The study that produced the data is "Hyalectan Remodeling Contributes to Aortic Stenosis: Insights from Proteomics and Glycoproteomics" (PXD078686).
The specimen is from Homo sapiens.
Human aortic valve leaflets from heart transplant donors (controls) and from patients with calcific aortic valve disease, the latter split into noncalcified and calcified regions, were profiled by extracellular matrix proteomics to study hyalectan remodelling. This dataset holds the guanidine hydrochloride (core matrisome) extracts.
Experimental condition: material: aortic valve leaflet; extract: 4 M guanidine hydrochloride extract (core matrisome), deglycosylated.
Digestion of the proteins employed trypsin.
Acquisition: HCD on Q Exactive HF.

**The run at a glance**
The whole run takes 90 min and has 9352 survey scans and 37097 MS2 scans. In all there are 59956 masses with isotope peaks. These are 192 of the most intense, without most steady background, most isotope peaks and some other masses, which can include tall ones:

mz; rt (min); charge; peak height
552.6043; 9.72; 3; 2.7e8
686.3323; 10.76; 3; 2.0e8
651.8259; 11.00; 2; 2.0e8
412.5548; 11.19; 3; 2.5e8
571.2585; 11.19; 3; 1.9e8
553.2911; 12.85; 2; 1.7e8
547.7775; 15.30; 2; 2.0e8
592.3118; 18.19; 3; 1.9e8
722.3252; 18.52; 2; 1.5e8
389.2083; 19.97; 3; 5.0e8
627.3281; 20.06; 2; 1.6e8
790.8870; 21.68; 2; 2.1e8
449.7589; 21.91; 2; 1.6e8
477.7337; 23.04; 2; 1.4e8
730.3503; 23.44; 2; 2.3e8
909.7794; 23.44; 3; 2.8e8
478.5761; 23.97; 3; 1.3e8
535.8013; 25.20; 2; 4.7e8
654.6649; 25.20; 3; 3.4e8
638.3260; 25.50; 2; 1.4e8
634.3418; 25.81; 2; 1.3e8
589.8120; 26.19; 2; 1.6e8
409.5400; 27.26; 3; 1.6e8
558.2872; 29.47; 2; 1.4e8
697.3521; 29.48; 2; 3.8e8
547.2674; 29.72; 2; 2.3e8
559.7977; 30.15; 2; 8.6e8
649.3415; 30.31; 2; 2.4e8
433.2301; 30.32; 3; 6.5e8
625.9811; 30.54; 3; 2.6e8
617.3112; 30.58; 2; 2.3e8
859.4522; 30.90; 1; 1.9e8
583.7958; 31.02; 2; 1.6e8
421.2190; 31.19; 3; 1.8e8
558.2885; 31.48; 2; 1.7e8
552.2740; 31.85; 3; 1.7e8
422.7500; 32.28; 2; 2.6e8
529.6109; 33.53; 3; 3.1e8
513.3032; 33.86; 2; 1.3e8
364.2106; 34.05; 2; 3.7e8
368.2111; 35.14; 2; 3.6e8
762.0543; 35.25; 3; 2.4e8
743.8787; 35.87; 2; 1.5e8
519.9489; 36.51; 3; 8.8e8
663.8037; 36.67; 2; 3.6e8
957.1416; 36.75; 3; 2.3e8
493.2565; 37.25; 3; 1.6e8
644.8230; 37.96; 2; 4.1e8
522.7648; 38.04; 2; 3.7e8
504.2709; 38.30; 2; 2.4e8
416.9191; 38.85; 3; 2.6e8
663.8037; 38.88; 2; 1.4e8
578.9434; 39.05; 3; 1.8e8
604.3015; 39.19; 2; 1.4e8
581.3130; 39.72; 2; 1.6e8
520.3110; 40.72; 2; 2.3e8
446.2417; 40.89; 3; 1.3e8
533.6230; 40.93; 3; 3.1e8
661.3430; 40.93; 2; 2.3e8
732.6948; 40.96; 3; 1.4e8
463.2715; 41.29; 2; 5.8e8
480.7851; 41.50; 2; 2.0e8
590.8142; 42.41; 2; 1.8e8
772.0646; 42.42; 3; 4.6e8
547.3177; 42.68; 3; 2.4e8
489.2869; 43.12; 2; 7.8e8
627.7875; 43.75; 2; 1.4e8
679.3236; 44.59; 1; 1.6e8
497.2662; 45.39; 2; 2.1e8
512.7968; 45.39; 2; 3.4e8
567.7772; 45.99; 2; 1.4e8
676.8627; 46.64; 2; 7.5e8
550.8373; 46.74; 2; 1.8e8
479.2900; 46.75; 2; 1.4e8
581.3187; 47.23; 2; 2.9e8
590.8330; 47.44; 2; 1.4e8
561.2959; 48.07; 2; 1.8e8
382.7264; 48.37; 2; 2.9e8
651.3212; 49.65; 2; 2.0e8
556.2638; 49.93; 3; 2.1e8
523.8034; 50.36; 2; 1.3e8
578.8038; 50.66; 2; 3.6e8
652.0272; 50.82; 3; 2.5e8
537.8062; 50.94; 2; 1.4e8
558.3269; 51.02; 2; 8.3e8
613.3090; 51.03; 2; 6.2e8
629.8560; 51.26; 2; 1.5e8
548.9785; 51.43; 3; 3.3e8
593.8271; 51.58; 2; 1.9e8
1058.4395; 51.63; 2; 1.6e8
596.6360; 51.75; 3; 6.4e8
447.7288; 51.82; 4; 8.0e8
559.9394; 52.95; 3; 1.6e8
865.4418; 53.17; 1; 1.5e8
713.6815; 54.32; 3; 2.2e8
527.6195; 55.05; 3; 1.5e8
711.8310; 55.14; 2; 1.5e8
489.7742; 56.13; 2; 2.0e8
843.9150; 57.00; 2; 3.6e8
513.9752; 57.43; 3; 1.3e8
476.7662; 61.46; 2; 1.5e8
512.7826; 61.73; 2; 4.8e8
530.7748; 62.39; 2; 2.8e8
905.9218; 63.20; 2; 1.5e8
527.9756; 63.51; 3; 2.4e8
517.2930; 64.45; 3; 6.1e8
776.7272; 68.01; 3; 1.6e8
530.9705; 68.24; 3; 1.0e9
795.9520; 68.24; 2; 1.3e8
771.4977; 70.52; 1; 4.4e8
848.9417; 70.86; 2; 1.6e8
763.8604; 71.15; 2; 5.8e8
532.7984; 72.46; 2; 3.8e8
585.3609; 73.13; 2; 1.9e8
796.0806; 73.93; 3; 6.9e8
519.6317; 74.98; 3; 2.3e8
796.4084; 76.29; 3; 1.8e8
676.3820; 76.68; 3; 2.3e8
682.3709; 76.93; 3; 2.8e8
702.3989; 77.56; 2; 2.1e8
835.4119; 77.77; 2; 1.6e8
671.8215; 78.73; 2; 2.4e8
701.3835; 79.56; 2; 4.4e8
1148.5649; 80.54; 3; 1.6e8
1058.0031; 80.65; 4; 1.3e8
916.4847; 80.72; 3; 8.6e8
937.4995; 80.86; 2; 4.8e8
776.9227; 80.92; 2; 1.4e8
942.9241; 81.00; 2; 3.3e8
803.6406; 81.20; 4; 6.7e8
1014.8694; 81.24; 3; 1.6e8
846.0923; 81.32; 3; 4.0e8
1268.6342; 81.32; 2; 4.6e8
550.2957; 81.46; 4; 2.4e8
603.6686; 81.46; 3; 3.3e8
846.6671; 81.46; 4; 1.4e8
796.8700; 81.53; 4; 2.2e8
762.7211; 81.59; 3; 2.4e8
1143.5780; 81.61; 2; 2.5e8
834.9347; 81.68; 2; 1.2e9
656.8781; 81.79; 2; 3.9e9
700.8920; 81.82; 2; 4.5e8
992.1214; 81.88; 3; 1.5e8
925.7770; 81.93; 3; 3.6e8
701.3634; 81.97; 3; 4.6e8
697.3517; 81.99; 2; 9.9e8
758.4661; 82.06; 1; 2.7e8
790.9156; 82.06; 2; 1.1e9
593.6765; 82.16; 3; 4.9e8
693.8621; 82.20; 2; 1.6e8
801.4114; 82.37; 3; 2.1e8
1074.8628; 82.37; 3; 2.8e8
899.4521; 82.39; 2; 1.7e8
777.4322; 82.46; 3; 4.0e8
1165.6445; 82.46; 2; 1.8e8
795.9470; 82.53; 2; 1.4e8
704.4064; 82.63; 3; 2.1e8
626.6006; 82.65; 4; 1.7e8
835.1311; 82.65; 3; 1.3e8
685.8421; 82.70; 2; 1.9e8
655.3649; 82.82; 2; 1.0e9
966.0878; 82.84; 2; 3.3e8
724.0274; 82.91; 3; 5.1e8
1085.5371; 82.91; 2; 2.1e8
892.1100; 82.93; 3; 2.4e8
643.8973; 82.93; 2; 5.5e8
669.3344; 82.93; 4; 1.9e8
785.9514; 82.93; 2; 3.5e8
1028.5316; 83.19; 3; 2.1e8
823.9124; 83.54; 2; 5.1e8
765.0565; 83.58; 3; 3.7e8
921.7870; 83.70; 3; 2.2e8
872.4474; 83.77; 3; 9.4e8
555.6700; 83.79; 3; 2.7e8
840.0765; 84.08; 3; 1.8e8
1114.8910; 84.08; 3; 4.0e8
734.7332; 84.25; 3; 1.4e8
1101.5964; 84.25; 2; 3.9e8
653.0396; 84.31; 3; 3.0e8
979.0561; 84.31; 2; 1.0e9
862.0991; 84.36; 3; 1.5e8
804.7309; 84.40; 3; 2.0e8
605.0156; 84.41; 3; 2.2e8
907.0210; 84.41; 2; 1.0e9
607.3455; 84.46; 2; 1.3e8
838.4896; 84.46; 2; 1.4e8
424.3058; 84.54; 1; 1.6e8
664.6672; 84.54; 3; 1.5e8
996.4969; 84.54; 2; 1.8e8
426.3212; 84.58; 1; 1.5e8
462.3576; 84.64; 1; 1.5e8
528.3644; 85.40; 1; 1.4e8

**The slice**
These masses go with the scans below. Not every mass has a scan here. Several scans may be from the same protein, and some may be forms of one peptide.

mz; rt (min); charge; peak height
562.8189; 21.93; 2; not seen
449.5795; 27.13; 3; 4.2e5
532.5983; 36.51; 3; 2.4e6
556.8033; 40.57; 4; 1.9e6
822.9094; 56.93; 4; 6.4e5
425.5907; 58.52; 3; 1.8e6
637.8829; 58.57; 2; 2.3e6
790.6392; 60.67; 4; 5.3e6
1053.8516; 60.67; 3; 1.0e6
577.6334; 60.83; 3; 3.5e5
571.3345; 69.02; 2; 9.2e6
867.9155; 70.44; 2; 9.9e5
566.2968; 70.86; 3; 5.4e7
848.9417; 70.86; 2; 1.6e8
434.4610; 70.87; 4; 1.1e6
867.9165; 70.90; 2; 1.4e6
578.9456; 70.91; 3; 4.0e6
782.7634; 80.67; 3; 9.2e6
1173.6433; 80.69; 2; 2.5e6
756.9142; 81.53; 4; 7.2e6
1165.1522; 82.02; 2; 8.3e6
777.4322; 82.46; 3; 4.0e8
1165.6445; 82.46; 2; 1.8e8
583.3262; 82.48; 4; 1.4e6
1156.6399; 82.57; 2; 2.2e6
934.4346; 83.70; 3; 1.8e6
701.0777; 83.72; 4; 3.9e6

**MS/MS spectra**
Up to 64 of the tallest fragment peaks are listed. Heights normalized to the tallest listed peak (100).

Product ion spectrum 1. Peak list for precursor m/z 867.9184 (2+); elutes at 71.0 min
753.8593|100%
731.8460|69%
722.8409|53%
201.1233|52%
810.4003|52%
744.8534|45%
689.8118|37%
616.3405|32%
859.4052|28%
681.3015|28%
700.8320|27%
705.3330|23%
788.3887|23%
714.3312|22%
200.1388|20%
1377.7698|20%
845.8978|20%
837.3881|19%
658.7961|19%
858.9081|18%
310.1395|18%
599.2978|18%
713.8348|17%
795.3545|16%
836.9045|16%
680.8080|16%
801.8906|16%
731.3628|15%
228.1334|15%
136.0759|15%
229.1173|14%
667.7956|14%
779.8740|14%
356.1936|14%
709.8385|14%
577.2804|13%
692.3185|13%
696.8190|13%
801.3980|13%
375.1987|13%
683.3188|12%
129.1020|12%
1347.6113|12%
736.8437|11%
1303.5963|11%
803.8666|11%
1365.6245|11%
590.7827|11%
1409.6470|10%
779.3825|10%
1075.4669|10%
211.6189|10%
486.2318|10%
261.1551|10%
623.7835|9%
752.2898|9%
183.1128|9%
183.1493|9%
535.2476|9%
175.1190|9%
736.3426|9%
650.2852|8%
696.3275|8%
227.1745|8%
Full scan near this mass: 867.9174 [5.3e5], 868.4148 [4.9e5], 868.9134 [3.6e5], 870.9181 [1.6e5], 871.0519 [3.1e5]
Peak assignments:
- 129.10: y1-H2O
- 201.12: a2
- 229.12: b2
- 261.16: y2
- 310.14: int. PPD
- 356.19: int. LQN
- 375.20: y3
- 486.23: y4-NH3
- 590.78: y10-NH3 2+
- 599.30: y10 2+
- 616.34: y5
- 696.33: y12-H2O 2+
- 696.82: y12-NH3 2+
- 705.33: y12 2+
- 744.85: y13-H2O 2+
- 752.29: y6-NH3
- 753.86: y13 2+
- 801.40: y14-H2O 2+
- 801.89: y14-NH3 2+
- 810.40: y14 2+
- 858.91: precursor-H2O 2+
- 859.41: precursor-NH3 2+
- 1409.65: y12
Likeliest peptide: DLPPDTTLLDLQNNK, carrying a potassium ion in place of a proton (+37.956 Da) at an undetermined site (90%)

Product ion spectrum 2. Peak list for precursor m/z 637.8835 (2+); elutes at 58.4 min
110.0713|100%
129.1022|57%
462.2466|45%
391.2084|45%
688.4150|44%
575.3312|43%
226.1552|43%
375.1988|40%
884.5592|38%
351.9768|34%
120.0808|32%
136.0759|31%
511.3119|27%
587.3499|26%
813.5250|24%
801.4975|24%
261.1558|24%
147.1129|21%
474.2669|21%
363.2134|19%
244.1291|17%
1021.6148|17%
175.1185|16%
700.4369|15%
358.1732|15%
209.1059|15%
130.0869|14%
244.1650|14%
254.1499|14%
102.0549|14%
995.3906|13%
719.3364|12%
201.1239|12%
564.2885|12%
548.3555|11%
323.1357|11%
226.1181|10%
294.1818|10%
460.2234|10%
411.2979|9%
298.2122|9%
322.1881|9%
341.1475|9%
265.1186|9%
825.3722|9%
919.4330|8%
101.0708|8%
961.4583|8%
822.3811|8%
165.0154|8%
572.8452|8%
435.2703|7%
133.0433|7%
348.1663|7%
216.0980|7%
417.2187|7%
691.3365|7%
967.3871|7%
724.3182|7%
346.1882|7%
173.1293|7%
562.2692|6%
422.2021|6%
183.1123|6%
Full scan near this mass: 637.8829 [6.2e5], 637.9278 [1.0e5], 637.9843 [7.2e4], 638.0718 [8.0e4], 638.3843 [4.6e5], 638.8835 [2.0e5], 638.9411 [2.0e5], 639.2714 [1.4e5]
Peak assignments:
- 110.07: immonium H
- 129.10: y1-H2O
- 130.09: y1-NH3
- 147.11: y1
- 226.16: a2
- 244.13: y2-NH3
- 254.15: b2
- 261.16: y2
- 294.18: y5 2+
- 298.21: int. ALI
- 322.19: int. LHA
- 358.17: y3-NH3
- 363.21: a3
- 375.20: y3
- 391.21: b3
- 411.30: int. ALIL
- 435.27: int. LHAL
- 462.25: b4
- 474.27: y4
- 511.31: y9 2+
- 575.33: b5
- 587.35: y5
- 688.42: b6
- 700.44: y6
- 801.50: b7
- 813.53: y7
- 884.56: y8
- 1021.61: y9
Likeliest peptide: (+26.02)-NLHALILVNNK (90%)

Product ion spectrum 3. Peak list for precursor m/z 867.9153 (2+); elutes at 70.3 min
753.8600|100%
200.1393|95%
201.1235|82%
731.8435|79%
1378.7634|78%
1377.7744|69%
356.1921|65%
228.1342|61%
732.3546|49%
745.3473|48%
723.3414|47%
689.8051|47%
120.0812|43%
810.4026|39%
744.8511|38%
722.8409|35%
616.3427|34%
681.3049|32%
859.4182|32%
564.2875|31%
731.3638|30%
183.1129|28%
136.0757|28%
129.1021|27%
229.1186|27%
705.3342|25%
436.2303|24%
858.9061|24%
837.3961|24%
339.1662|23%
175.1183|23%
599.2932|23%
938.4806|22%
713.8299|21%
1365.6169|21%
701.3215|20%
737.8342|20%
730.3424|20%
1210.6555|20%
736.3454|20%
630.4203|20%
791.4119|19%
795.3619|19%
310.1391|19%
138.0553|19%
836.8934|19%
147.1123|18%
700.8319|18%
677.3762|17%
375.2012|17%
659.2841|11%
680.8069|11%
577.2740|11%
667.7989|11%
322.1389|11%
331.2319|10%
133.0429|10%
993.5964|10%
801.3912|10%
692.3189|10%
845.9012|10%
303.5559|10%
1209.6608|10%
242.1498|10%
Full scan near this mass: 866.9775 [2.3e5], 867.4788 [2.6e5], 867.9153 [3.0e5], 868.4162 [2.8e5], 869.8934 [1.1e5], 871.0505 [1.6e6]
Same precursor as scan 1. A modification may sit on another residue here, which would move the fragments between the two sites. Shared peaks include scan 1's b2, y3, y5, y12 2+, y13 2+ and y14 2+.
Peak assignments:
- 129.10: y1-H2O
- 147.11: y1
- 201.12: a2
- 229.12: b2
- 356.19: int. LQN
- 375.20: y3
- 616.34: y5
- 705.33: y12 2+
- 731.36: y6
- 744.85: y13-H2O 2+
- 745.35: y13-NH3 2+
- 753.86: y13 2+
- 801.39: y14-H2O 2+
- 810.40: y14 2+
- 858.91: precursor-H2O 2+
Likeliest peptide: DLPPDTTLLDLQNNK with a calcium ion in place of two protons (+37.947 Da); the site is not settled (90%)

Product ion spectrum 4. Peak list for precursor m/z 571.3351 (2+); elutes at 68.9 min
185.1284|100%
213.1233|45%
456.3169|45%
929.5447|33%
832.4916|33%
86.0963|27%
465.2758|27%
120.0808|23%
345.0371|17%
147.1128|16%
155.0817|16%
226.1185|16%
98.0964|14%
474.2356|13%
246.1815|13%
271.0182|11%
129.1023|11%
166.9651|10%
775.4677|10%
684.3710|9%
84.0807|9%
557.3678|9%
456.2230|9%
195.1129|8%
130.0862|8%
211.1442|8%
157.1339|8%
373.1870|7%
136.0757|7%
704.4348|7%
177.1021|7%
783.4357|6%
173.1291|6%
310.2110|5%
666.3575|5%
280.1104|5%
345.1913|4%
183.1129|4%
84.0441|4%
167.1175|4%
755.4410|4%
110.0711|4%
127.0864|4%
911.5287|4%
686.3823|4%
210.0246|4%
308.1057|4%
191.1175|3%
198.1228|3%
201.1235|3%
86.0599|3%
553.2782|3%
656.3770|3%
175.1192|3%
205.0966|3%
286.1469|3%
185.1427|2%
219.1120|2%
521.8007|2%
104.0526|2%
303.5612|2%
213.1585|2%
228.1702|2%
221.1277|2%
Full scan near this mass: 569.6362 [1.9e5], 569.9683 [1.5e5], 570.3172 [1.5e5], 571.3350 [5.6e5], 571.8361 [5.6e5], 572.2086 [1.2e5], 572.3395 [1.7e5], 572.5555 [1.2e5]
Peak assignments:
- 84.08: immonium K-NH3
- 86.10: immonium L/I
- 98.10: a1
- 120.08: immonium F
- 127.09: int. PG-CO
- 129.10: y1-H2O
- 130.09: y1-NH3
- 147.11: y1
- 155.08: int. PG
- 185.13: a2
- 191.12: int. AF-CO
- 195.11: b2-H2O
- 211.14: int. PL
- 213.12: b2
- 213.16: int. LV
- 219.11: int. AF
- 226.12: int. PGA
- 228.17: y2-H2O
- 246.18: y2
- 310.21: int. PLV
- 373.19: int. PGAF
- 456.32: y4
- 465.28: y9 2+
- 474.24: int. PGAFT
- 557.37: y5
- 704.43: y6
- 775.47: y7
- 832.49: y8
- 911.53: y9-H2O
- 929.54: y9
Likeliest peptide: (+26.02)-VSPGAFTPLVK (55%)

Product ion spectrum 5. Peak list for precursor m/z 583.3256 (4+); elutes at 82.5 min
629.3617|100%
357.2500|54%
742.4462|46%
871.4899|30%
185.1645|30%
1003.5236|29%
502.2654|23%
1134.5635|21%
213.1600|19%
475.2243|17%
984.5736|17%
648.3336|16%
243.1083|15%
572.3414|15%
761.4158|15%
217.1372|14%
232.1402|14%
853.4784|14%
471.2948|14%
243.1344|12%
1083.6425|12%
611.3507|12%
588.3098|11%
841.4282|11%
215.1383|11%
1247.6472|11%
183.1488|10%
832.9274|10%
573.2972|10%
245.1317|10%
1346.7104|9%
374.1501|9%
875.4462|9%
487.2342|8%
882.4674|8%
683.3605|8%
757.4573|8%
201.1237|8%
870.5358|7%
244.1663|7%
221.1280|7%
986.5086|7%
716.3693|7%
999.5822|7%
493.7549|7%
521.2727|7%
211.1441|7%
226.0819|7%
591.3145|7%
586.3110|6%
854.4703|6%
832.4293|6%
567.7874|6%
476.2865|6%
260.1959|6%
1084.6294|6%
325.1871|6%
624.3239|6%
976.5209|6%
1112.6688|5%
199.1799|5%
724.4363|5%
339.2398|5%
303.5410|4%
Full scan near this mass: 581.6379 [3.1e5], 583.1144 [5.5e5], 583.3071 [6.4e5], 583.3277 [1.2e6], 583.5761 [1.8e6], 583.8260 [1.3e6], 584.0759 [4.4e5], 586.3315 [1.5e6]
Peak assignments:
- 185.16: int. IV-CO
- 201.12: int. VT
- 211.14: b2-NH3
- 213.16: int. IV
- 215.14: int. IE-CO
- 217.14: int. MI-CO
- 243.11: int. NQ
- 243.13: int. IE
- 245.13: int. MI
- 260.20: y2
- 325.19: int. NPL
- 339.24: y3-H2O
- 357.25: y3
- 374.15: int. NQM
- 471.29: y4
- 476.29: b4
- 487.23: int. LNQM
- 493.75: b9-NH3 2+
- 502.27: b9 2+
- 567.79: b10 2+
- 572.34: y5
- 573.30: b5-H2O
- 591.31: b5
- 611.35: y6-H2O
- 624.32: b11 2+
- 629.36: y6
- 648.33: b6
- 724.44: y7-H2O
- 742.45: y7
- 761.42: b7
- 853.48: y8-H2O
- 854.47: y8-NH3
- 871.49: y8
- 984.57: y9
- 1003.52: b9
- 1083.64: y10
- 1134.56: b10
- 1247.65: b11
- 1346.71: b12
Likeliest peptide: KVTFN(+0.98)GLNQMIVIELGTNPLK (98%)

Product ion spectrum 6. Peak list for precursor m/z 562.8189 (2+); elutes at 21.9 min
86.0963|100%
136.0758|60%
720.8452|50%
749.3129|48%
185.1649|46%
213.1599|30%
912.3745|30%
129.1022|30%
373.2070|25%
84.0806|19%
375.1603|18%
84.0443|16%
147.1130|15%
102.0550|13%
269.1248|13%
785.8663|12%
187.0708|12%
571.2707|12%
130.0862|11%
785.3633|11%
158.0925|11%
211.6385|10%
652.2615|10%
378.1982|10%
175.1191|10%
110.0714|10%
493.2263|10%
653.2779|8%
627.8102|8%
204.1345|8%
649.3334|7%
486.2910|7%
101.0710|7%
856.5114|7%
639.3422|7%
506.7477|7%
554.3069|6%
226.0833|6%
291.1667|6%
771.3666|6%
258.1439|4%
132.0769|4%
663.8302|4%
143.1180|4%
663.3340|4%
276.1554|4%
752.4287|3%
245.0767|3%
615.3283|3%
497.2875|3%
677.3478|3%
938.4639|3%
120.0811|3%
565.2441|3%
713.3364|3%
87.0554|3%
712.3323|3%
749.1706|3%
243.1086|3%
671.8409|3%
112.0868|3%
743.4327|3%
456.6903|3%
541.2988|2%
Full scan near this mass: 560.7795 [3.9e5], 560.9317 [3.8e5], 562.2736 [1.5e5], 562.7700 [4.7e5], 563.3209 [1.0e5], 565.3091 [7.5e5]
Peak assignments:
- 84.04: immonium E-H2O
- 84.08: immonium K-NH3
- 86.10: immonium L/I
- 87.06: immonium N
- 101.07: immonium Q
- 102.06: immonium E
- 129.10: y1-H2O
- 130.09: y1-NH3
- 147.11: y1
- 258.14: y2-H2O
- 269.12: b2
- 276.16: y2
- 373.21: y3
- 486.29: y4
- 554.31: precursor-NH3 2+
- 615.33: y5
- 639.34: b5
- 743.43: y6
- 752.43: b6
- 856.51: y7
Likeliest peptide: (+26.02)-NQLKELPEK (90%)

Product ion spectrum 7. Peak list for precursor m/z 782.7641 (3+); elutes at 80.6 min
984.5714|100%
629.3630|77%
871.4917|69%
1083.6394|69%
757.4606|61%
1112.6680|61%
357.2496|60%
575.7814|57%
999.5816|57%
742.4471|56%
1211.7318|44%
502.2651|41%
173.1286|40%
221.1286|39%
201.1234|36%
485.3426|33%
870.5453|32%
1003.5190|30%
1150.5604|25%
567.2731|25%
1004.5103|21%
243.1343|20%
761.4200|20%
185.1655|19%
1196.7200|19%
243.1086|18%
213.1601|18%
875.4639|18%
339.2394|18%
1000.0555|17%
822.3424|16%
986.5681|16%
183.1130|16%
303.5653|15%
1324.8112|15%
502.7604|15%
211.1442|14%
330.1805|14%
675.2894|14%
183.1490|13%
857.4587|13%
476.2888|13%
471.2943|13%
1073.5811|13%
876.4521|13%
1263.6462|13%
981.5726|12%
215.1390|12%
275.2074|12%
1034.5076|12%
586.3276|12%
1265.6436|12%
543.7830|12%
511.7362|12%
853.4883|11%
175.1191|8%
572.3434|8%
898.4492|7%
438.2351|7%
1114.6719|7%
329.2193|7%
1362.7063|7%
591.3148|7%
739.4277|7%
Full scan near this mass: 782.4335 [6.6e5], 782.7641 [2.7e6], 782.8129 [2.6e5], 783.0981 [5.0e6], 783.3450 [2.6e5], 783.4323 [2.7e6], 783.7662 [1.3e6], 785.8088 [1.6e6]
Against scan 5, the neutral mass is about 16.00 Da heavier. Recurring here: scan 5's y3, y4, y5, y6, y7, y8, y9 and y10. Moved by the same mass, divided by the ion's charge: that scan's b10 to 1150.56, b10 2+ to 575.78, b11 to 1263.65, b12 to 1362.71.
Peak assignments:
- 173.13: int. VT-CO
- 183.11: int. VT-H2O
- 185.17: int. IV-CO
- 201.12: int. VT
- 211.14: b2-NH3
- 213.16: int. IV
- 215.14: int. IE-CO
- 243.11: int. NQ
- 243.13: int. IE
- 329.22: b3
- 339.24: y3-H2O
- 357.25: y3
- 438.24: b8 2+
- 471.29: y4
- 476.29: b4
- 502.27: b9 2+
- 567.27: b10-NH3 2+
- 572.34: y5
- 575.78: b10 2+
- 591.31: b5
- 629.36: y6
- 742.45: y7
- 761.42: b7
- 853.49: y8-H2O
- 857.46: b8-H2O
- 871.49: y8
- 875.46: b8
- 984.57: y9
- 1003.52: b9
- 1083.64: y10
- 1150.56: b10
- 1196.72: y11
- 1263.65: b11
- 1362.71: b12
Likeliest peptide: KVTFN(+0.98)GLNQM(+15.99)IVIELGTNPLK (98%)

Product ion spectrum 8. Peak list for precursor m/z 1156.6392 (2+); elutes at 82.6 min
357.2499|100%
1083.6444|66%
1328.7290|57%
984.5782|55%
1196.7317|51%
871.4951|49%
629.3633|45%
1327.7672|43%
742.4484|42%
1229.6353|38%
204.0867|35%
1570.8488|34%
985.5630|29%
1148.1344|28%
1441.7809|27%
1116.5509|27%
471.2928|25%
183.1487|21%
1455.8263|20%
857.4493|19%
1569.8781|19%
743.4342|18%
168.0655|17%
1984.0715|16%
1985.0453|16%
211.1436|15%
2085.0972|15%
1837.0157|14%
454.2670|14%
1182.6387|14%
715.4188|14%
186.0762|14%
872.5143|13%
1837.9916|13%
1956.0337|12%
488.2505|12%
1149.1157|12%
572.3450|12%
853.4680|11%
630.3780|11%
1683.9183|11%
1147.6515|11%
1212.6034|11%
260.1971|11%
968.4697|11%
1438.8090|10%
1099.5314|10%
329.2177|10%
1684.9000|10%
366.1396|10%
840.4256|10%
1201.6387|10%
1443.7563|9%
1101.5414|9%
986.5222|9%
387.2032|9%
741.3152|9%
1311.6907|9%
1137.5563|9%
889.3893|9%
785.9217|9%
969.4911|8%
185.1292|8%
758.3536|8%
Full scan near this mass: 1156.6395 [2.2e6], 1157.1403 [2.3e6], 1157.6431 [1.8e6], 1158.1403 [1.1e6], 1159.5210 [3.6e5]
Against scan 5, the neutral mass is about 18.01 Da lighter. The peaks in common include scan 5's y3, y4, y5, y6, y7, y8, y9 and y10. Moved by the same mass: that scan's b10 to 1116.55, b11 to 1229.64, b12 to 1328.73.
Peak assignments:
- 211.14: b2-NH3
- 260.20: y2
- 329.22: b3
- 357.25: y3
- 454.27: y4-NH3
- 471.29: y4
- 572.35: y5
- 629.36: y6
- 742.45: y7
- 785.92: b14 2+
- 840.43: b8-NH3
- 853.47: y8-H2O
- 857.45: b8
- 871.50: y8
- 968.47: b9-NH3
- 984.58: y9
- 1083.64: y10
- 1099.53: b10-NH3
- 1116.55: b10
- 1147.65: precursor-H2O 2+
- 1148.13: precursor-NH3 2+
- 1196.73: y11
- 1201.64: a11
- 1212.60: b11-NH3
- 1229.64: b11
- 1311.69: b12-NH3
- 1327.77: y12
- 1328.73: b12
- 1438.81: y13-NH3
- 1441.78: b13
- 1455.83: y13
- 1569.88: y14
- 1570.85: b14
- 1683.92: b15
- 1837.02: y17
- 1956.03: b18
- 1984.07: y18
- 2085.10: y19
Likeliest peptide: KVTFN(-17.03)GLNQMIVIELGTNPLK (65%)

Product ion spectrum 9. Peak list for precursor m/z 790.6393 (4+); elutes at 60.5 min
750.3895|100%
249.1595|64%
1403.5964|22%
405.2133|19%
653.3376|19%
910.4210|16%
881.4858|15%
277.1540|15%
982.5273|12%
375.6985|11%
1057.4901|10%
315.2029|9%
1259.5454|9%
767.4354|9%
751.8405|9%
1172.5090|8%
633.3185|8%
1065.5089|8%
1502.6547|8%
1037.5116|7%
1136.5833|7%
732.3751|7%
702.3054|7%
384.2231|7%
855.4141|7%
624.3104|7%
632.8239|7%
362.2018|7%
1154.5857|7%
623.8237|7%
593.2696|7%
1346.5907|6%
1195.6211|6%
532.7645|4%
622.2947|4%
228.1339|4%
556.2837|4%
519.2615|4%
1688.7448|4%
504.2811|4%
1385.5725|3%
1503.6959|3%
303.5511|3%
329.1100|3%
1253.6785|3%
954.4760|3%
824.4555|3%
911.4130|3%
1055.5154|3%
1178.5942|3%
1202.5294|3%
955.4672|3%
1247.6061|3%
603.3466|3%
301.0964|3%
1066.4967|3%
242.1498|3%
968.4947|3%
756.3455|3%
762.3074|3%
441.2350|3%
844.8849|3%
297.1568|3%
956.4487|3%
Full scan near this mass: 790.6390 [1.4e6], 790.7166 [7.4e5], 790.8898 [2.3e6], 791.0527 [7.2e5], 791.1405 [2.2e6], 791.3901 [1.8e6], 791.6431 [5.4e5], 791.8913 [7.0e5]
Peak assignments:
- 228.13: int. QV
- 242.15: int. IQ
- 249.16: a2
- 277.15: b2
- 362.20: y3
- 375.70: y7 2+
- 405.21: b3
- 504.28: b4
- 556.28: y5
- 603.35: b5
- 653.34: y6
- 702.31: y13 2+
- 732.38: y7-H2O
- 750.39: y7
- 751.84: y14 2+
- 844.88: y16 2+
- 910.42: y8
- 1057.49: y9
- 1172.51: y10
- 1259.55: y11
- 1346.59: y12
- 1385.57: y13-H2O
- 1403.60: y13
- 1502.65: y14
- 1688.74: y16
Likeliest peptide: YIQVVYLHNNNISVVGSSDFC(+57.02)PPGHNTK (99%)

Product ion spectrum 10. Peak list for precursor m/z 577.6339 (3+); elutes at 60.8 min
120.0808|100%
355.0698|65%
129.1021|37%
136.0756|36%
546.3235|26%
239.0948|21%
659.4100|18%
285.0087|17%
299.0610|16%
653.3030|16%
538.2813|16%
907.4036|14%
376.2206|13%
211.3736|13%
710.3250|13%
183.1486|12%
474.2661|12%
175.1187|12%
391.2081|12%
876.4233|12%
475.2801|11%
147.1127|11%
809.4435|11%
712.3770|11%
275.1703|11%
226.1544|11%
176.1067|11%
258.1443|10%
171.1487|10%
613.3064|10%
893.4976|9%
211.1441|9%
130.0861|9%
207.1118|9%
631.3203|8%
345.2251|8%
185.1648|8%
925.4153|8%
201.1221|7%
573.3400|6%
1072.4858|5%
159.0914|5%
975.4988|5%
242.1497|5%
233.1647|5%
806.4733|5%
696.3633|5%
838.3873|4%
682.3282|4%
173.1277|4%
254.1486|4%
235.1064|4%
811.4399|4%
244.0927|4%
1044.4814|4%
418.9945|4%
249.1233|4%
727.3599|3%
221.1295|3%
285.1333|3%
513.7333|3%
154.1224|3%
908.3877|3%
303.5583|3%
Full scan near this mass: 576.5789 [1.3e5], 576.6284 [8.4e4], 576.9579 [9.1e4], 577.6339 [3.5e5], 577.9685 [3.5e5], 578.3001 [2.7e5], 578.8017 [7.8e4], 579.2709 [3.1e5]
Peak assignments:
- 120.08: immonium F
- 129.10: y1-H2O
- 130.09: y1-NH3
- 136.08: immonium Y
- 147.11: y1
- 173.13: int. SI-CO
- 201.12: int. SI
- 207.11: int. AY-CO
- 235.11: int. AY
- 242.15: int. IQ
- 258.14: y2-NH3
- 275.17: y2
- 391.21: b3
- 475.28: y4
- 538.28: b4
- 546.32: y5
- 653.30: b5
- 659.41: y6
- 682.33: a6
- 710.33: b6
- 806.47: y7
- 838.39: b7
- 893.50: y8
- 907.40: b8-H2O
- 908.39: b8-NH3
- 925.42: b8
- 1044.48: a9
- 1072.49: b9
Likeliest peptide: RAYFN(+0.98)GQSFIASIQK (99%)

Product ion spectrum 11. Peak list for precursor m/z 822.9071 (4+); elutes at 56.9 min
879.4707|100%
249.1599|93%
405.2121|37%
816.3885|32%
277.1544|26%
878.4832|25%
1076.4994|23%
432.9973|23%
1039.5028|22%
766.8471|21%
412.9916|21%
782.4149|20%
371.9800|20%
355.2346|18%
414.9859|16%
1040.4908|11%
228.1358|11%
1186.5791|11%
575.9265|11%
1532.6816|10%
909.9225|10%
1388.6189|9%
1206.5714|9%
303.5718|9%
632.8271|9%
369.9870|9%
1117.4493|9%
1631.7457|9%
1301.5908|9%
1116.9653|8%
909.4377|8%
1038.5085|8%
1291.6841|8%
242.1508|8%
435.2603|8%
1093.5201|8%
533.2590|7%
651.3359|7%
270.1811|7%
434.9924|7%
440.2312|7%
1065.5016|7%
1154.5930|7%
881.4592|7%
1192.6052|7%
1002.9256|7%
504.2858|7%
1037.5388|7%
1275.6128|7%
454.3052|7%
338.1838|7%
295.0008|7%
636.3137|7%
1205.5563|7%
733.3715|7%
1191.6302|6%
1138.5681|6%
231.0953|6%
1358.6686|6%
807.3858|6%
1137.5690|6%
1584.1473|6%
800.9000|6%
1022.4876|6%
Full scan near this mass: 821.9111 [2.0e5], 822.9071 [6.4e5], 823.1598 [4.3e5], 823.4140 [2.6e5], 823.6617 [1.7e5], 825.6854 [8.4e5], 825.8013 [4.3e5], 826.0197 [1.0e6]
Compared with scan 9, the neutral mass is about 129.07 Da heavier. Recurring here: that scan's b2, b3 and b4. Moved by the same mass, divided by the ion's charge: scan 9's y6 to 782.41 (y7 here), y7 to 879.47 (y8 here), y7 2+ to 440.23 (y8 2+ here), y8 to 1039.50 (y9 here), y9 to 1186.58 (y10 here).
Peak assignments:
- 228.14: int. QV
- 242.15: int. IQ
- 249.16: a2
- 277.15: b2
- 405.21: b3
- 440.23: y8 2+
- 504.29: b4
- 636.31: int. PGHN(+0.98)TK
- 766.85: y14 2+
- 782.41: y7
- 807.39: y15-H2O 2+
- 816.39: y15 2+
- 879.47: y8
- 909.44: y17 2+
- 1022.49: y9-NH3
- 1039.50: y9
- 1186.58: y10
- 1205.56: b21 2+
- 1301.59: y11
- 1358.67: b11
- 1388.62: y12
- 1532.68: y14
- 1631.75: y15
Likeliest peptide: YIQVVYLHNNNISVVGSSDFC(+57.02)PPGHN(+0.98)TKK (80%)

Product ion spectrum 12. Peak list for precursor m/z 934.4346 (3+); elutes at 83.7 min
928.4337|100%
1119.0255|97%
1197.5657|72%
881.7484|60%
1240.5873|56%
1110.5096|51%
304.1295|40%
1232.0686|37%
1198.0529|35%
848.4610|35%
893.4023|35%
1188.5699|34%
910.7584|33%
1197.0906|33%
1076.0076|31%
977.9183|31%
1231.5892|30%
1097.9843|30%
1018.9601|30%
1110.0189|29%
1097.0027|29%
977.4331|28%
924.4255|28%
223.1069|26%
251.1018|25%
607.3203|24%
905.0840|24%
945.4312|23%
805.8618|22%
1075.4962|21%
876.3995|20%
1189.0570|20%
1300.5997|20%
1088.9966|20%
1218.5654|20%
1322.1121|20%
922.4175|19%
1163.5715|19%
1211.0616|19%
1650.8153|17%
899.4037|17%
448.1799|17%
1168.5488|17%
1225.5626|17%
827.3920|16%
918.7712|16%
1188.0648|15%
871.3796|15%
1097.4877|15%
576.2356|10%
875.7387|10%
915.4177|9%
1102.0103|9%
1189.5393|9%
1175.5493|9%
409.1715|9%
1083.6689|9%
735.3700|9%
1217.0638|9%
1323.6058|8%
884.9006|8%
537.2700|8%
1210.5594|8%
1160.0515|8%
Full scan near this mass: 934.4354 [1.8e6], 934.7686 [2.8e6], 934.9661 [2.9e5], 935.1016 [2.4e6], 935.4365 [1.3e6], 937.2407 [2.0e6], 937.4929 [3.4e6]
Peak assignments:
- 223.11: int. SY-CO
- 251.10: int. SY
- 304.13: b3-H2O
- 409.17: b4
- 448.18: b5-H2O
- 607.32: y5
- 735.37: y6
- 827.39: y21 3+
- 848.46: y7
- 881.75: y22 3+
- 893.40: y14-NH3 2+
- 910.76: y23 3+
- 928.43: precursor-H2O 3+
- 945.43: y15 2+
- 1018.96: y16 2+
- 1075.50: y17 2+
- 1110.02: y18-H2O 2+
- 1110.51: y18-NH3 2+
- 1119.03: y18 2+
- 1160.05: y19-NH3 2+
- 1168.55: y19 2+
- 1188.06: y20-H2O 2+
- 1188.57: y20-NH3 2+
- 1210.56: b12
- 1231.59: y21-H2O 2+
- 1232.07: y21-NH3 2+
- 1240.59: y21 2+
- 1322.11: y22 2+
Likeliest peptide: ASYSGVSLFSNPVQYWEIQPSTFR plus a calcium ion in place of two protons (+37.947 Da), site not determined (90%)

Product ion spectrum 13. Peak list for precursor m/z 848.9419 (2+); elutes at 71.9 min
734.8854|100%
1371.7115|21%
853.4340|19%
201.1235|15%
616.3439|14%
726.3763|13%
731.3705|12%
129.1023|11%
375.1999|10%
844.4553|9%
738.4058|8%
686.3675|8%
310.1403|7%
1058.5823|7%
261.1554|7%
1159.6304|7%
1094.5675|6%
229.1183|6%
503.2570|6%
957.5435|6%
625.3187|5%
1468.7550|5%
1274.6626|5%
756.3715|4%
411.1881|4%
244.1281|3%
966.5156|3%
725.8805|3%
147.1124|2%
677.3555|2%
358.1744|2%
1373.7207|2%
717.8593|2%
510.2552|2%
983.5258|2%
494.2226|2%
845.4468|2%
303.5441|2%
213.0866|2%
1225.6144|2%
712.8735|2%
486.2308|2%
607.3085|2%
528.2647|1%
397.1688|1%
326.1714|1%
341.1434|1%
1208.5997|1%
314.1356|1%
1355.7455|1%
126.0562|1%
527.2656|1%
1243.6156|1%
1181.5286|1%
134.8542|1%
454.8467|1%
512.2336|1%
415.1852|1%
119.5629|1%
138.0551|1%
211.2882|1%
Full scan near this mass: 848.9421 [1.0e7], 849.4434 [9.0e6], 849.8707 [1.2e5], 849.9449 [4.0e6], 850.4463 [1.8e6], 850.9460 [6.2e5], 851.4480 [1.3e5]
Relative to scan 3, the neutral mass is about 37.95 Da lighter. Recurring here: scan 3's b2, y1, y3, y5 and y6. Moved by the same mass, divided by the ion's charge: scan 3's y12 2+ to 686.37, y13 2+ to 734.89.
Peak assignments:
- 129.10: y1-H2O
- 147.11: y1
- 201.12: a2
- 213.09: int. PD
- 229.12: b2
- 244.13: y2-NH3
- 261.16: y2
- 310.14: int. PPD
- 314.14: int. PDT
- 326.17: b3
- 358.17: y3-NH3
- 375.20: y3
- 411.19: int. PPDT
- 415.19: int. PDTT
- 486.23: y4-NH3
- 503.26: y4
- 512.23: int. PPDTT
- 528.26: int. PDTTL
- 616.34: y5
- 625.32: int. PPDTTL
- 677.36: y12-H2O 2+
- 686.37: y12 2+
- 725.88: y13-H2O 2+
- 726.38: y13-NH3 2+
- 731.37: y6
- 734.89: y13 2+
- 844.46: y7
- 853.43: b8
- 957.54: y8
- 966.52: b9
- 1058.58: y9
- 1159.63: y10
- 1274.66: y11
- 1371.71: y12
- 1468.76: y13
Likeliest peptide: DLPPDTTLLDLQNNK (99%)

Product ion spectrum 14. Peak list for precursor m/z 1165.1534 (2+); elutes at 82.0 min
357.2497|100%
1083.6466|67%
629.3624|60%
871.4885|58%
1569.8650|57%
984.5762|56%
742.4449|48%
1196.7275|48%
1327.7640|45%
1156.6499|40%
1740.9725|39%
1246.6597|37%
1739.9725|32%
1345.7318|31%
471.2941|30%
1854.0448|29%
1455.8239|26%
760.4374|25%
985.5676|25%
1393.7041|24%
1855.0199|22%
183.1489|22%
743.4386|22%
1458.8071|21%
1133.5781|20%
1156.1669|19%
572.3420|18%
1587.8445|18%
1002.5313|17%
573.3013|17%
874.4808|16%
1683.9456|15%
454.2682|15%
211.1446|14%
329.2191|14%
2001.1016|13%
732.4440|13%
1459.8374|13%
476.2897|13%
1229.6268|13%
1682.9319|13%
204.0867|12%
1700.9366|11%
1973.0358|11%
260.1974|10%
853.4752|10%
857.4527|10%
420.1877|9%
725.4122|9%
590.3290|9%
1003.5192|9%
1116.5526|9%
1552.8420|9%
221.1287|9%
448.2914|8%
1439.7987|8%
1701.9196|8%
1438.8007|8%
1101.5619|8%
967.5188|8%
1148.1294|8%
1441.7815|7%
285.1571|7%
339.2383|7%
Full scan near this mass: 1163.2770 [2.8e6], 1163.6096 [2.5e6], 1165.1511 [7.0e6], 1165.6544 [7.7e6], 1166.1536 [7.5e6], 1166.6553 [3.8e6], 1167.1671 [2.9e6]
Relative to scan 5, this peptide measures about 0.98 Da lighter. Recurring here: that scan's y3, y4, y5, y6, y7, y8, y9 and y10. Shifted by that mass: that scan's b5 to 590.33, b7 to 760.44, b9 to 1002.53, b10 to 1133.58, b11 to 1246.66.
Peak assignments:
- 211.14: b2-NH3
- 260.20: y2
- 285.16: int. NGL
- 329.22: b3
- 339.24: y3-H2O
- 357.25: y3
- 420.19: int. TFNG
- 448.29: a4
- 454.27: y4-NH3
- 471.29: y4
- 476.29: b4
- 572.34: y5
- 573.30: b5-NH3
- 590.33: b5
- 629.36: y6
- 725.41: y7-NH3
- 732.44: a7
- 742.44: y7
- 760.44: b7
- 853.48: y8-H2O
- 857.45: b8-NH3
- 871.49: y8
- 874.48: b8
- 984.58: y9
- 1002.53: b9
- 1083.65: y10
- 1116.55: b10-NH3
- 1133.58: b10
- 1156.65: precursor-NH3 2+
- 1196.73: y11
- 1229.63: b11-NH3
- 1246.66: b11
- 1327.76: y12
- 1345.73: b12
- 1438.80: y13-NH3
- 1439.80: y13-NH3 isotope
- 1441.78: b13-NH3
- 1455.82: y13
- 1458.81: b13
- 1552.84: y14-NH3
- 1569.87: y14
- 1587.84: b14
- 1682.93: y15
- 1683.95: y15 isotope
- 1700.94: b15
- 1739.97: y16
- 1740.97: y16 isotope
- 1973.04: b18
- 2001.10: y18
Likeliest peptide: KVTFNGLNQMIVIELGTNPLK (99%)

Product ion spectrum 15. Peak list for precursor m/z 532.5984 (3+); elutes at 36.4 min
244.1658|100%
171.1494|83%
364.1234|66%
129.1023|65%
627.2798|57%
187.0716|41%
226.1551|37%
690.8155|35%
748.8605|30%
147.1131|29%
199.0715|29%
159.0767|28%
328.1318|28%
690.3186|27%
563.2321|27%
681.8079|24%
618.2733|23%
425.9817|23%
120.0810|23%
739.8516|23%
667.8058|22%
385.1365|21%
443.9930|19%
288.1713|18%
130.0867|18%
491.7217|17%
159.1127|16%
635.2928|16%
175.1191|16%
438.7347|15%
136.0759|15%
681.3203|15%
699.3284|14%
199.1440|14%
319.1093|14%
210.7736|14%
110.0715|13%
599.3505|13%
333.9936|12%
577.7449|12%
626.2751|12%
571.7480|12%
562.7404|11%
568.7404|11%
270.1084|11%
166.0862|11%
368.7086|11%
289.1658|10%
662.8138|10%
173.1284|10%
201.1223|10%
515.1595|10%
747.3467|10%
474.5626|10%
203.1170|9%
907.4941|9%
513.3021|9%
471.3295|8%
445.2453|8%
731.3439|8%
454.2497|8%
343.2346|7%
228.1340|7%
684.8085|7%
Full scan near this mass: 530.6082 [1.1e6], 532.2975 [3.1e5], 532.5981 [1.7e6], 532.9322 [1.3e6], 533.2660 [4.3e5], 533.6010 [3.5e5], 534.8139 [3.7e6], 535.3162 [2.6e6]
Peak assignments: -
Likeliest peptide: unknown

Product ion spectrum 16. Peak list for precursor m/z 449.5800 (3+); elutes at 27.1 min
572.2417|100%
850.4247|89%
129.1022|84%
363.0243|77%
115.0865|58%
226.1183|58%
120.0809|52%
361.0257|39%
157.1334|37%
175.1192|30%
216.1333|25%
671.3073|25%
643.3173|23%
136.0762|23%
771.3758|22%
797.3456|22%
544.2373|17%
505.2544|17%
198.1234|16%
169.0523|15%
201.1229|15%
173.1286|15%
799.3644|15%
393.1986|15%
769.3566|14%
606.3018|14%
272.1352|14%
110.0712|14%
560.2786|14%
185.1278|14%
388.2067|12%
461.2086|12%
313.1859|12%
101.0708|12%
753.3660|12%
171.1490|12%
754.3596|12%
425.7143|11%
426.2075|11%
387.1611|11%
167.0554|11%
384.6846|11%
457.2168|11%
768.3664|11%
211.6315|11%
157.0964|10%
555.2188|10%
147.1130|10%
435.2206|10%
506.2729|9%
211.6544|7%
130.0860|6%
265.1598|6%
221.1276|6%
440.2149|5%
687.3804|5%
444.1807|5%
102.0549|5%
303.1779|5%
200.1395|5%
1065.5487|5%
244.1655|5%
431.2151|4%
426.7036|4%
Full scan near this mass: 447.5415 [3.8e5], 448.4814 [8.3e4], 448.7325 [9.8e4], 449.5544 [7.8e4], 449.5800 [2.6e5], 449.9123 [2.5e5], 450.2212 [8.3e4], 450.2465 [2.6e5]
Peak assignments:
- 120.08: immonium F
- 157.13: a2
- 175.12: y1
- 185.13: b2
- 313.19: int. PSK
- 388.21: y10 3+
- 425.71: y7 2+
- 505.25: y4
- 606.30: y5
- 753.37: y6
- 850.42: y7
- 1065.55: y9
Likeliest peptide: LAPSKPFTGC(+57.02)IR (99%)

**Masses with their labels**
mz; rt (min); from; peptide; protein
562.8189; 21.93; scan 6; (+26.02)-NQLKELPEK; DCN
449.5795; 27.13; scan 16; LAPSKPFTGC(+57.02)IR; LAMA4
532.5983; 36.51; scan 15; unknown; -
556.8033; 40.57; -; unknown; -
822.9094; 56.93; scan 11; YIQVVYLHNNNISVVGSSDFC(+57.02)PPGHN(+0.98)TKK (uncertain); DCN, if the peptide is right
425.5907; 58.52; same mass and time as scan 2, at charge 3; (+26.02)-NLHALILVNNK; DCN
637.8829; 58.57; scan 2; (+26.02)-NLHALILVNNK; DCN
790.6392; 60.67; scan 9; YIQVVYLHNNNISVVGSSDFC(+57.02)PPGHNTK; DCN
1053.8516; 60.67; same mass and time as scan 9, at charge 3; YIQVVYLHNNNISVVGSSDFC(+57.02)PPGHNTK; DCN
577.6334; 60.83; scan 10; RAYFN(+0.98)GQSFIASIQK; LAMA4
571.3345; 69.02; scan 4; (+26.02)-VSPGAFTPLVK (uncertain); DCN, if the peptide is right
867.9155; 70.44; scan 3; DLPPDTTLLDLQNNK, carrying a calcium ion in place of two protons (+37.947 Da) at an undetermined site; DCN
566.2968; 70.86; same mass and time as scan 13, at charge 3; DLPPDTTLLDLQNNK; DCN
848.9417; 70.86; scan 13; DLPPDTTLLDLQNNK; DCN
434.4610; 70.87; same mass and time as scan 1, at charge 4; DLPPDTTLLDLQNNK plus a potassium ion in place of a proton (+37.956 Da), site not determined; DCN
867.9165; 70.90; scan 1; DLPPDTTLLDLQNNK and a potassium ion in place of a proton (+37.956 Da), position not fixed by the fragments; DCN
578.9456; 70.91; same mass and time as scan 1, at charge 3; DLPPDTTLLDLQNNK with a potassium ion in place of a proton (+37.956 Da) (unlocalised); DCN
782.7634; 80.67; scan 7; KVTFN(+0.98)GLNQM(+15.99)IVIELGTNPLK; DCN
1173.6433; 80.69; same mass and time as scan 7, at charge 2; KVTFN(+0.98)GLNQM(+15.99)IVIELGTNPLK; DCN
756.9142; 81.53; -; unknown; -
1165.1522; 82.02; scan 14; KVTFNGLNQMIVIELGTNPLK; DCN
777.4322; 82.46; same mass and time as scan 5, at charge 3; KVTFN(+0.98)GLNQMIVIELGTNPLK; DCN
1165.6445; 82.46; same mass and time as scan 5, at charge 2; KVTFN(+0.98)GLNQMIVIELGTNPLK; DCN
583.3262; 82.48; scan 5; KVTFN(+0.98)GLNQMIVIELGTNPLK; DCN
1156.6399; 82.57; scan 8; KVTFN(-17.03)GLNQMIVIELGTNPLK (uncertain); DCN, if the peptide is right
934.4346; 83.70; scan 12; ASYSGVSLFSNPVQYWEIQPSTFR and a calcium ion in place of two protons (+37.947 Da), position not fixed by the fragments; DCN
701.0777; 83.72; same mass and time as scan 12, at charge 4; ASYSGVSLFSNPVQYWEIQPSTFR + a calcium ion in place of two protons (+37.947 Da) (site open); DCN

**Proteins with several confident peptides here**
- Scans 1, 2, 3, 5, 6, 7, 9, 12, 13 and 14: 6 peptides of Decorin (DCN, P07585). These scans cover residues 78-92, 106-116, 139-147, 167-187, 293-320 and 322-345 of its 359 residues. Scans 4, 8 and 11 may belong here too.
- Scans 10 and 16: 2 peptides of Laminin subunit alpha-4 (LAMA4, Q16363). These scans cover residues 1236-1250 and 1783-1794 of its 1823 residues.